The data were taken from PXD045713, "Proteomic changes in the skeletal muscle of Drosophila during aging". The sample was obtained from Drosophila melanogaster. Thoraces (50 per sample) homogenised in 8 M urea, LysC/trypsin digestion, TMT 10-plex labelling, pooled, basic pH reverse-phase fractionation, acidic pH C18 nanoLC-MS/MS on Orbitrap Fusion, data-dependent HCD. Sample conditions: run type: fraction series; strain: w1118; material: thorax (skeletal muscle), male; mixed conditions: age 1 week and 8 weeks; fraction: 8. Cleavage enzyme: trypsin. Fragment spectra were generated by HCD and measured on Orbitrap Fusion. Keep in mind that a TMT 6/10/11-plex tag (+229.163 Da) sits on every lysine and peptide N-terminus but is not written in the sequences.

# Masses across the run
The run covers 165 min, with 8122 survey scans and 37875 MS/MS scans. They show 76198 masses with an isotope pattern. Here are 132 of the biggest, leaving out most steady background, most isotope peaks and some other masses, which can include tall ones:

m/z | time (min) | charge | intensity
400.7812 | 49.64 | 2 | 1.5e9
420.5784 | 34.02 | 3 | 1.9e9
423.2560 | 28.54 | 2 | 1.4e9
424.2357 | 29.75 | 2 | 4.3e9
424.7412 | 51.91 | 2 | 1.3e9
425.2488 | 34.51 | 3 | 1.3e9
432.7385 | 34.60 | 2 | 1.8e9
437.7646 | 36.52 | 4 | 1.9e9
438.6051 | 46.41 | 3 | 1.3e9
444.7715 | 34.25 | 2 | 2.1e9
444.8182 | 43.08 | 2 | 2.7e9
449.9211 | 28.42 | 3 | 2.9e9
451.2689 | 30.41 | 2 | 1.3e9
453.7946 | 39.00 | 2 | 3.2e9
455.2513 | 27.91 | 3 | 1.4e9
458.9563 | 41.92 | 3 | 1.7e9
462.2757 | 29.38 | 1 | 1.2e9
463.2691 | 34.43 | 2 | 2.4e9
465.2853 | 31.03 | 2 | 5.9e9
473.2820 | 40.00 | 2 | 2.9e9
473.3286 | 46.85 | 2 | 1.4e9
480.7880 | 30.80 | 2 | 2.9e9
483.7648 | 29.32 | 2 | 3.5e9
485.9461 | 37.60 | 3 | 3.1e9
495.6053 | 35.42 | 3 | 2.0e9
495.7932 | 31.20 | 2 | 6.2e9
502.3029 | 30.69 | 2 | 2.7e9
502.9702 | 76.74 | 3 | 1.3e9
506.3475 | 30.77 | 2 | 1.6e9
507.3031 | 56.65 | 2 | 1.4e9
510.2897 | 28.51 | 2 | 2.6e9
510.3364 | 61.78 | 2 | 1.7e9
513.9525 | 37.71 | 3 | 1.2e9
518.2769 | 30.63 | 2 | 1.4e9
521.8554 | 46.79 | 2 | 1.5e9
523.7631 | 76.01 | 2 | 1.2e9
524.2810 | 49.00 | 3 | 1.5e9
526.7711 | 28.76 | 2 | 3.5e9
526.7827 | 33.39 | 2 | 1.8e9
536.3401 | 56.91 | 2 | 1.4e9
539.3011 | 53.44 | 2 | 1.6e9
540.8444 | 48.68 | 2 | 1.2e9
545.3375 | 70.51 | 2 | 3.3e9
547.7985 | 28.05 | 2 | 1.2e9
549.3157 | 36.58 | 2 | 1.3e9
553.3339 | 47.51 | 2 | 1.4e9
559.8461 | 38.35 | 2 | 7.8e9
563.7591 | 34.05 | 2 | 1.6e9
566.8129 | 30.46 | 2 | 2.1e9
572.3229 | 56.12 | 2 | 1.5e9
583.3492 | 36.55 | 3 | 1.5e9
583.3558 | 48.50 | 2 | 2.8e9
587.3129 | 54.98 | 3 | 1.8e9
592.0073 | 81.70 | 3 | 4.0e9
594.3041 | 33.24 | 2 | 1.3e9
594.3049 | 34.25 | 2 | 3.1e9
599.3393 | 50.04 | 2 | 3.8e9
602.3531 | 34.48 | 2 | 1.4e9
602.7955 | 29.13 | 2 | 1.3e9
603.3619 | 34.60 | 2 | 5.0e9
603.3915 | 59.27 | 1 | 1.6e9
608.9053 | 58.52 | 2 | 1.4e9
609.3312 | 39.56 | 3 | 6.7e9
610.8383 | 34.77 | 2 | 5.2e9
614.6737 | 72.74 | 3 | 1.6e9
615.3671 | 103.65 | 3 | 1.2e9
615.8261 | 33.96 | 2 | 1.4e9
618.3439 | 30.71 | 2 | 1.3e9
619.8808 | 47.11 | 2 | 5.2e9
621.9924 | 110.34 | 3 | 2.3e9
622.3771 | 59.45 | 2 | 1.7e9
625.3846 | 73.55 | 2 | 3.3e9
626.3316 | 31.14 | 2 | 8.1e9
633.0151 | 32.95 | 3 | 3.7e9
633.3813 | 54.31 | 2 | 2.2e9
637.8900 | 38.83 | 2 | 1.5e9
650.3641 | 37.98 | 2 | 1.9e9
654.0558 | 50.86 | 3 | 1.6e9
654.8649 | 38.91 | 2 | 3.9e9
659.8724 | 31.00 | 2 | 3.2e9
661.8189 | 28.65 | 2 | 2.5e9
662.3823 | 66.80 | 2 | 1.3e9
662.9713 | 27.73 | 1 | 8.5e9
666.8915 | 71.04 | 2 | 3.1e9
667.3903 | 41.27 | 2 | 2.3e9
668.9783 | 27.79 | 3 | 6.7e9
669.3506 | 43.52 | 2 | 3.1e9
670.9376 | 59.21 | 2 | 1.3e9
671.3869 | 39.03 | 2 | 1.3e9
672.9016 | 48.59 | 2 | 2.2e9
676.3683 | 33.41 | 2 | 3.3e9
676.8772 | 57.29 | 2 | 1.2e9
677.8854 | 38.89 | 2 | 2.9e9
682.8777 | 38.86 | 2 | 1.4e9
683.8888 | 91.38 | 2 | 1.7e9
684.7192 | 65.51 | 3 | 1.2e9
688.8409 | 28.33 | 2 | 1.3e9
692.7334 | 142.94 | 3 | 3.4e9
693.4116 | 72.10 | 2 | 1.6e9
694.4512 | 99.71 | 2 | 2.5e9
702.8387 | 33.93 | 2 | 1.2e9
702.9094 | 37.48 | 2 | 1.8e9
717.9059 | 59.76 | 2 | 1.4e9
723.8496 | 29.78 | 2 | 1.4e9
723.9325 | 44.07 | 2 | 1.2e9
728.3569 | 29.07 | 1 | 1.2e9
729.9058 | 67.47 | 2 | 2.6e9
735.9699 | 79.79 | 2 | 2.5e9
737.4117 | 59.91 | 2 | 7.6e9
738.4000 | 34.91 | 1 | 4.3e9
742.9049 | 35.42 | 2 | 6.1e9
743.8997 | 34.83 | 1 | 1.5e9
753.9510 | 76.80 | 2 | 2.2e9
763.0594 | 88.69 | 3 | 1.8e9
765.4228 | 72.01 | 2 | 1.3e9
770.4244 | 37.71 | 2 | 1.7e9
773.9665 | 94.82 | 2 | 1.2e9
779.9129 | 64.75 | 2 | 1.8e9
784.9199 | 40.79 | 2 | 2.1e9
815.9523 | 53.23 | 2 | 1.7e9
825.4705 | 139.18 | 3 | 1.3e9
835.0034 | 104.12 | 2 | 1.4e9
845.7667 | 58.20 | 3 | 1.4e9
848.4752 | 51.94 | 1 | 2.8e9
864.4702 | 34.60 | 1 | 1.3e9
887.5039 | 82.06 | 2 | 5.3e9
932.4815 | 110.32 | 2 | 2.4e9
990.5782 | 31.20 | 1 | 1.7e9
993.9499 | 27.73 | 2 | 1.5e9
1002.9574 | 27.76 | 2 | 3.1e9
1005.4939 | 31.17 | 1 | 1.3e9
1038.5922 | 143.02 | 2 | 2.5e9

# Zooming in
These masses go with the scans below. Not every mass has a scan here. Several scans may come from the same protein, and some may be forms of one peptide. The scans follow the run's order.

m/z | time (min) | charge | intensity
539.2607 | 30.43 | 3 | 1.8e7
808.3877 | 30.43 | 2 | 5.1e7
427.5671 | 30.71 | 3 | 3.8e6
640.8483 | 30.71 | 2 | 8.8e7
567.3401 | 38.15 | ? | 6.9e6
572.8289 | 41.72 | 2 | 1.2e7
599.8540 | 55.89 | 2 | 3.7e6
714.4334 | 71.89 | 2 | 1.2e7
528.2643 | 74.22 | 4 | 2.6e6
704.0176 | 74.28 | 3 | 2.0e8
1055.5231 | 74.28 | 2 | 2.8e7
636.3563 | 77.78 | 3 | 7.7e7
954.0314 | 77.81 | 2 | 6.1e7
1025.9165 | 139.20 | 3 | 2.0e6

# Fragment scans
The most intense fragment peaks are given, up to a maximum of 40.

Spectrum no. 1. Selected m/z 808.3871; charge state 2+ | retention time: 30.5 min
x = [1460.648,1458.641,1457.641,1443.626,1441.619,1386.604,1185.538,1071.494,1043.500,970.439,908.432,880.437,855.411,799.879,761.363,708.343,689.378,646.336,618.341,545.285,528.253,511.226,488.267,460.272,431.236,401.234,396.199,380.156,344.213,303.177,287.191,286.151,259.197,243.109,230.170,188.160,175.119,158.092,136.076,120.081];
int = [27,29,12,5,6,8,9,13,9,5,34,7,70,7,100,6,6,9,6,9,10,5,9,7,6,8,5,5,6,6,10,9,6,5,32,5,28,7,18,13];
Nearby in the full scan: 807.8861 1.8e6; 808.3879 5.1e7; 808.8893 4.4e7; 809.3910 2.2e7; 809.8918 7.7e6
Fragment annotation:
mz,ion
175.119,y1 +R
303.177,y2 +Q
431.236,y3 +Q
708.343,y5 +YN
855.411,y6 +F
970.439,y7 +D
287.191,b1 +G
344.213,b2 +G
401.234,b3 +G
488.267,b4 +S
545.285,b5 +G
646.336,b6 +T
761.363,b7 +D
908.432,b8 +F
1071.494,b9 +Y
1185.538,b10 +N
158.092,y1-17
286.151,y2-17
528.253,y4-17
259.197,a1
460.272,a4
618.341,a6
880.437,a8
1043.500,a9
799.879,precursor-17^2+
243.109,int NQ
120.081,immonium F
136.076,immonium Y
230.170,cleaved tag
Hits:
* GGGSGTDFYNQQR - 99%

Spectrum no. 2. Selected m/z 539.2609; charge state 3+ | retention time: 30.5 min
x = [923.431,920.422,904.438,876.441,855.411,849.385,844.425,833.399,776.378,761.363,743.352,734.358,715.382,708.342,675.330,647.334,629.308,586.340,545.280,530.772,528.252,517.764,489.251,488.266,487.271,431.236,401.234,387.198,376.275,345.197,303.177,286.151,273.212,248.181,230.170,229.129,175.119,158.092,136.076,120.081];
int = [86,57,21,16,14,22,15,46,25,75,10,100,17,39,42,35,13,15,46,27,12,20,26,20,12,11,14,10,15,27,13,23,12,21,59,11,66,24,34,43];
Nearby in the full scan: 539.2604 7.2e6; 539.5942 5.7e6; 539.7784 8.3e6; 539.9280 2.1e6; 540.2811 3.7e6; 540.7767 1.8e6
Same neutral mass as scan 1, in a different charge state and at about the same time. The peaks in common include scan 1's b3, b4, b7, y1, y2, y3, y5 and y6.
Fragment annotation:
mz,ion
175.119,y1 +R
303.177,y2 +Q
431.236,y3 +Q
708.342,y5 +YN
855.411,y6 +F
401.234,b3 +GGG
488.266,b4 +S
761.363,b7 +GTD
158.092,y1-17
286.151,y2-17
528.252,y4-17
743.352,b7-18
120.081,immonium F
136.076,immonium Y
230.170,cleaved tag
Hits:
* GGGSGTDFYNQQR - 99%

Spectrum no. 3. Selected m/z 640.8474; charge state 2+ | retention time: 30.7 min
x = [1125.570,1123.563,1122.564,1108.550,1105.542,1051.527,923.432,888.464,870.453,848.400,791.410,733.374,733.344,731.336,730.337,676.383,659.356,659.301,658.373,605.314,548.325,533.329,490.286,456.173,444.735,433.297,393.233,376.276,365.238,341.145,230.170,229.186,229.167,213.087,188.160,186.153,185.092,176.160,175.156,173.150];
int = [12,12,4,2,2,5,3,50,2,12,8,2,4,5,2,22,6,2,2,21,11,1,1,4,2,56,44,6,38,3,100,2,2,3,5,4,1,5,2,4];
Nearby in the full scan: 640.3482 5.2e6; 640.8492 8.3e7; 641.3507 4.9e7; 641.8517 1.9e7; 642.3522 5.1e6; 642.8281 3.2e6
Fragment annotation:
mz,ion
376.276,y1 +K
433.297,y2 +G
548.325,y3 +D
676.383,y4 +Q
791.410,y5 +D
888.464,y6 +P
444.735,y6^2+
393.233,b1 +Y
490.286,b2 +P
605.314,b3 +D
733.374,b4 +Q
848.400,b5 +D
658.373,y4-18
659.356,y4-17
870.453,y6-18
365.238,a1
185.092,int PD-28
213.087,int PD
341.145,int PDQ
456.173,int PDQD
230.170,cleaved tag
Hits:
* YPDQDGK - 99%

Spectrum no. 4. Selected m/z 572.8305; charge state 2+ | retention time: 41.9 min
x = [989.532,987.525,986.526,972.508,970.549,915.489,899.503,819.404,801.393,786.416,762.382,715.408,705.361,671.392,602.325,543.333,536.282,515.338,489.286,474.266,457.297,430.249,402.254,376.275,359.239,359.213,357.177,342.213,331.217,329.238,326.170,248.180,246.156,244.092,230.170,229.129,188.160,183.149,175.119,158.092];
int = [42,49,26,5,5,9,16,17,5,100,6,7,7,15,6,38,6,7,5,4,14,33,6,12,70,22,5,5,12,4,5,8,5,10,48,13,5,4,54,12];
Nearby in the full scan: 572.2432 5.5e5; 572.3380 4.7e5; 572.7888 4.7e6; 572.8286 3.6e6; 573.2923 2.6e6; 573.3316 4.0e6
Fragment annotation:
mz,ion
175.119,y1 +R
246.156,y2 +A
359.239,y3 +L
474.266,y4 +D
602.325,y5 +Q
715.408,y6 +I
359.213,b1 +E
430.249,b2 +A
543.333,b3 +I
671.392,b4 +Q
786.416,b5 +D
899.503,b6 +L
970.549,b7 +A
158.092,y1-17
229.129,y2-17
342.213,y3-17
331.217,a1
402.254,a2
515.338,a3
244.092,int QD
357.177,int IQD
230.170,cleaved tag
Hits:
* EAIQDLAR - 99%

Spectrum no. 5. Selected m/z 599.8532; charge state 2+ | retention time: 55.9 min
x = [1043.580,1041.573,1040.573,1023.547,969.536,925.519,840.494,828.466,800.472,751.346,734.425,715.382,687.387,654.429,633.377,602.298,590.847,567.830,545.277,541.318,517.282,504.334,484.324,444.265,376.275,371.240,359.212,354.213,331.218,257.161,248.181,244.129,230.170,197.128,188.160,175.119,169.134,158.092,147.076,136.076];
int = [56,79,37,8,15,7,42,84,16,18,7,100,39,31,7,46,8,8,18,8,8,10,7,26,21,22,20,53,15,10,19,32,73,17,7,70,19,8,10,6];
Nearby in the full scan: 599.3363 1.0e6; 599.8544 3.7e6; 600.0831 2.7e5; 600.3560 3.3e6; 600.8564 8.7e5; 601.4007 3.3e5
Fragment annotation:
mz,ion
175.119,y1 +R
371.240,y3 +PV
484.324,y4 +L
654.429,y6 +GL
840.494,y8 +GE
359.212,b1 +E
545.277,b3 +GE
602.298,b4 +G
715.382,b5 +L
828.466,b6 +L
925.519,b7 +P
158.092,y1-17
257.161,y2-17
354.213,y3-17
331.218,a1
517.282,a3
687.387,a5
800.472,a6
590.847,precursor-18^2+
169.134,int PV-28
197.128,int PV
230.170,cleaved tag
Hits:
* EGEGLLPVR - 99%

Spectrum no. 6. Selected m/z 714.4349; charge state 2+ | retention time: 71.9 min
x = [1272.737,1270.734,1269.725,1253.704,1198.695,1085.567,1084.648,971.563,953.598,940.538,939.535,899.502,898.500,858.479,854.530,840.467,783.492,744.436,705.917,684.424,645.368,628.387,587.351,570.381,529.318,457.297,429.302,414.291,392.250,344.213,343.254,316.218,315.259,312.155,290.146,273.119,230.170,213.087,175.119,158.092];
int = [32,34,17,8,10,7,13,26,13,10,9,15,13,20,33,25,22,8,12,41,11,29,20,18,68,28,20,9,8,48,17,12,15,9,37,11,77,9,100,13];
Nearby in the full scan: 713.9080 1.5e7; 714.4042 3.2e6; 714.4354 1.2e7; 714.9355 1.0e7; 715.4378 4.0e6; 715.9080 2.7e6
Fragment annotation:
mz,ion
175.119,y1 +R
645.368,y6
744.436,y7 +V
858.479,y8 +N
971.563,y9 +L
1084.648,y10 +I
344.213,b1 +N
457.297,b2 +I
570.381,b3 +L
684.424,b4 +N
783.492,b5 +V
854.530,b6 +A
953.598,b7 +V
158.092,y1-17
840.467,y8-18
316.218,a1
429.302,a2
705.917,precursor-17^2+
230.170,cleaved tag
Hits:
* NILNVAVQTAR - 90%
Probably mixed in: IADVPDVVVDR (2+), giving y2 290.146, b2 414.291, b3 529.318, y5 587.351, b4 628.387, y8 898.500, b7 939.535

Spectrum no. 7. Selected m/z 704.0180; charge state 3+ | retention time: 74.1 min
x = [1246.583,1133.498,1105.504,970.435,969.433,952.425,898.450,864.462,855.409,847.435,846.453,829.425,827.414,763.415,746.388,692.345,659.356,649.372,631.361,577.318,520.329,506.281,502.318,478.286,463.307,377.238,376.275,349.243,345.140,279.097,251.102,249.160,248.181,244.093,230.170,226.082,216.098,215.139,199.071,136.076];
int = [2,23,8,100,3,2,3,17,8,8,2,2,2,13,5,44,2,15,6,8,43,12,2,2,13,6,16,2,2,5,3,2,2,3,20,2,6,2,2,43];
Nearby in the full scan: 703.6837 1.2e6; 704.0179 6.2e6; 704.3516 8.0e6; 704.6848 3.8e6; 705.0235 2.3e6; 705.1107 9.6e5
Fragment annotation:
mz,ion
376.275,y1 +K
463.307,y2 +S
520.329,y3 +G
649.372,y4 +E
763.415,y5 +N
864.462,y6 +T
377.238,b1 +F
506.281,b2 +E
577.318,b3 +A
692.345,b4 +D
855.409,b5 +Y
970.435,b6 +D
1133.498,b7 +Y
1246.583,b8 +I
502.318,y3-18
631.361,y4-18
746.388,y5-17
846.453,y6-18
847.435,y6-17
952.425,b6-18
349.243,a1
478.286,a2
827.414,a5
1105.504,a7
215.139,int IT
216.098,int TN
226.082,int NE-18
244.093,int NE
251.102,int DY-28
279.097,int DY
345.140,int TNE
136.076,immonium Y
230.170,cleaved tag
Hits:
* FEADYDYITNEGSK - 99%

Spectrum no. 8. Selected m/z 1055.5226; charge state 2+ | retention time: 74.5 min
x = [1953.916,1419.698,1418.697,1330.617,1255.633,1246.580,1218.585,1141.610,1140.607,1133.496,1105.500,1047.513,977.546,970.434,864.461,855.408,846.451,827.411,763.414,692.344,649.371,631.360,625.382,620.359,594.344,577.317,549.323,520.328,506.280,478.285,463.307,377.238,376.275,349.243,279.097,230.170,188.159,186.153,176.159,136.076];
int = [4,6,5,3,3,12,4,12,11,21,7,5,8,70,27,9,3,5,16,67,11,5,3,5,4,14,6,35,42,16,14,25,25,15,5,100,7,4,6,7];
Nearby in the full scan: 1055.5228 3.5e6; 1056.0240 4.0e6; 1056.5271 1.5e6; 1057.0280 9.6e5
Same neutral mass as scan 7, at another charge and at about the same time. The peaks in common include scan 7's b7, b8, y1, y2, y3, y4, y5 and y6.
Fragment annotation:
mz,ion
376.275,y1 +K
463.307,y2 +S
520.328,y3 +G
649.371,y4 +E
763.414,y5 +N
864.461,y6 +T
977.546,y7 +I
1140.607,y8 +Y
1255.633,y9 +D
1418.697,y10 +Y
377.238,b1 +F
506.280,b2 +E
577.317,b3 +A
692.344,b4 +D
855.408,b5 +Y
970.434,b6 +D
1133.496,b7 +Y
1246.580,b8 +I
631.360,y4-18
846.451,y6-18
349.243,a1
478.285,a2
549.323,a3
827.411,a5
1105.500,a7
1218.585,a8
279.097,int DY
136.076,immonium Y
230.170,cleaved tag
1141.610,y8 M+1
1419.698,y10 M+1
Hits:
* FEADYDYITNEGSK - 99%

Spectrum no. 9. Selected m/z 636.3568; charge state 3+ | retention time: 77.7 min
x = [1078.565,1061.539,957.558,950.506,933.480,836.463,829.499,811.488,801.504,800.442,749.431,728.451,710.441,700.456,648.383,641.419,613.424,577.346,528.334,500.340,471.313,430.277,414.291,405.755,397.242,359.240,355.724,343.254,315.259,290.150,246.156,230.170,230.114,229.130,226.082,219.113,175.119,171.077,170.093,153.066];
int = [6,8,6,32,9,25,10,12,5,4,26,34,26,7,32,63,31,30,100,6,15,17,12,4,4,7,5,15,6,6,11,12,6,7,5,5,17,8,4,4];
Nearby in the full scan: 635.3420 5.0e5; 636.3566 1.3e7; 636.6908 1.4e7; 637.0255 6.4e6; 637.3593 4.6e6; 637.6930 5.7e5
Fragment annotation:
mz,ion
175.119,y1 +R
246.156,y2 +A
359.240,y3 +I
430.277,y4 +A
577.346,y5 +F
648.383,y6 +A
749.431,y7 +T
836.463,y8 +S
950.506,y9 +N
1078.565,y10 +Q
343.254,b1 +L
414.291,b2 +A
471.313,b3 +G
528.334,b4 +G
641.419,b5 +L
728.451,b6 +S
829.499,b7 +T
957.558,b8 +Q
229.130,y2-17
933.480,y9-17
1061.539,y10-17
710.441,b6-18
811.488,b7-18
315.259,a1
500.340,a4
613.424,a5
700.456,a6
801.504,a7
219.113,int AF
230.114,int TQ
290.150,int AFA
230.170,cleaved tag
Hits:
* LAGGLSTQNSTAFAIAR - 99%

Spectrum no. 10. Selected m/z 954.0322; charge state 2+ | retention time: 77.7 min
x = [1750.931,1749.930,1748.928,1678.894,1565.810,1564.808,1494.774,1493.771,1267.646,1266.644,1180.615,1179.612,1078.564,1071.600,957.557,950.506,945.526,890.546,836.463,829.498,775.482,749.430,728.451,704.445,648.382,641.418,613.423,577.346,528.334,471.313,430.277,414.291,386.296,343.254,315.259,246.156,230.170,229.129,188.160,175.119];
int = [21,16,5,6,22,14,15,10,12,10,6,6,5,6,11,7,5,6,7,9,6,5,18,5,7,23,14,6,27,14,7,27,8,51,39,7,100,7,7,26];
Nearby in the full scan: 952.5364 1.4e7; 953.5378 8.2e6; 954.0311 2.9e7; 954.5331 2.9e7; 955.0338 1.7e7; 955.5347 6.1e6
The same neutral mass as scan 9, at another charge and at about the same time. Shared peaks include scan 9's y2, y4, y5, y6, y7, y8, y9 and y10.
Fragment annotation:
mz,ion
175.119,y1 +R
246.156,y2 +A
430.277,y4 +AI
577.346,y5 +F
648.382,y6 +A
749.430,y7 +T
836.463,y8 +S
950.506,y9 +N
1078.564,y10 +Q
1179.612,y11 +T
1266.644,y12 +S
1493.771,y15 +GGL
1564.808,y16 +A
343.254,b1 +L
414.291,b2 +A
471.313,b3 +G
528.334,b4 +G
641.418,b5 +L
728.451,b6 +S
829.498,b7 +T
957.557,b8 +Q
1071.600,b9 +N
229.129,y2-17
315.259,a1
386.296,a2
613.423,a5
945.526,precursor-17^2+
230.170,cleaved tag
1180.615,y11 M+1
1267.646,y12 M+1
1494.774,y15 M+1
1565.810,y16 M+1
Hits:
* LAGGLSTQNSTAFAIAR - 99%

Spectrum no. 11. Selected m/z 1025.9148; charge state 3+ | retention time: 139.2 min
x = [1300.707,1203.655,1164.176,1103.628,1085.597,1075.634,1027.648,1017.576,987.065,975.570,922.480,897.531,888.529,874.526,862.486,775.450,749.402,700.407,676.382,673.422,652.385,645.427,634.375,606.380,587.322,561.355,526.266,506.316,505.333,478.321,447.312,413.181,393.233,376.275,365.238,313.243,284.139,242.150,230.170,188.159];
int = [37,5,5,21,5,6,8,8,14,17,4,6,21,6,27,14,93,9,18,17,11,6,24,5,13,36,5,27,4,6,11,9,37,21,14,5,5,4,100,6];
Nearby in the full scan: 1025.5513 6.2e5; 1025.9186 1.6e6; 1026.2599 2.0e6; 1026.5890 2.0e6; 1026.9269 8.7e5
Fragment annotation:
mz,ion
376.275,y1 +K
447.312,y2 +A
561.355,y3 +N
676.382,y4 +D
775.450,y5 +V
888.529,y6 +L
1017.576,y7 +E
1203.655,y8 +W
1300.707,y9 +P
987.065,y13^2+
1164.176,y16^2+ +LLQ
393.233,b1 +Y
506.316,b2 +L
634.375,b3 +Q
749.402,b4 +D
862.486,b5 +L
975.570,b6 +L
1103.628,b7 +Q
1085.597,b14-18^2+
365.238,a1
478.321,a2
606.380,a3
1075.634,a7
242.150,int LQ
284.139,int PW
413.181,int PWE
505.333,int FK
526.266,int PWEL
673.422,int PAFK
230.170,cleaved tag
Hits:
* YLQDLLQPAFKPWELVDNAK - 90%

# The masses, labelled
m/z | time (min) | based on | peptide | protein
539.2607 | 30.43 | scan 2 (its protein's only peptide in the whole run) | GGGSGTDFYNQQR | tral (rests on one peptide)
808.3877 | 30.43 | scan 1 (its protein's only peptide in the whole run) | GGGSGTDFYNQQR | tral (rests on one peptide)
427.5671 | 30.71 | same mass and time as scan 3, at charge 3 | YPDQDGK | Prolyl endopeptidase (Q9VKW5)
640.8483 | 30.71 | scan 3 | YPDQDGK | Prolyl endopeptidase (Q9VKW5)
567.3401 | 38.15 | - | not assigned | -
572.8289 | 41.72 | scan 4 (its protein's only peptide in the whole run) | EAIQDLAR | Kank (rests on one peptide)
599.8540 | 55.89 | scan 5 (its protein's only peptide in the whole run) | EGEGLLPVR | sev (rests on one peptide)
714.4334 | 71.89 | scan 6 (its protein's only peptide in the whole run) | NILNVAVQTAR | VGAT (rests on one peptide)
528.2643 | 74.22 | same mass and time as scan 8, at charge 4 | FEADYDYITNEGSK | Prolyl endopeptidase (Q9VKW5)
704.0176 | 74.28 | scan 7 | FEADYDYITNEGSK | Prolyl endopeptidase (Q9VKW5)
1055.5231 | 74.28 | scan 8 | FEADYDYITNEGSK | Prolyl endopeptidase (Q9VKW5)
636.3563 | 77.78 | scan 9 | LAGGLSTQNSTAFAIAR | UQCR-C2
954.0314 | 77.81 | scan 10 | LAGGLSTQNSTAFAIAR | UQCR-C2
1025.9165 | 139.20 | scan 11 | YLQDLLQPAFKPWELVDNAK | UQCR-C2

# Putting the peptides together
- Scans 3, 7 and 8: 2 peptides of Prolyl endopeptidase (Dmel\CG5355, Q9VKW5). These scans cover residues 236-242 and 330-343 of its 756 residues.
- Scans 9, 10 and 11: 2 peptides of AT02348p (UQCR-C2, Q9VV75). These scans cover residues 79-95 and 130-149 of its 440 residues.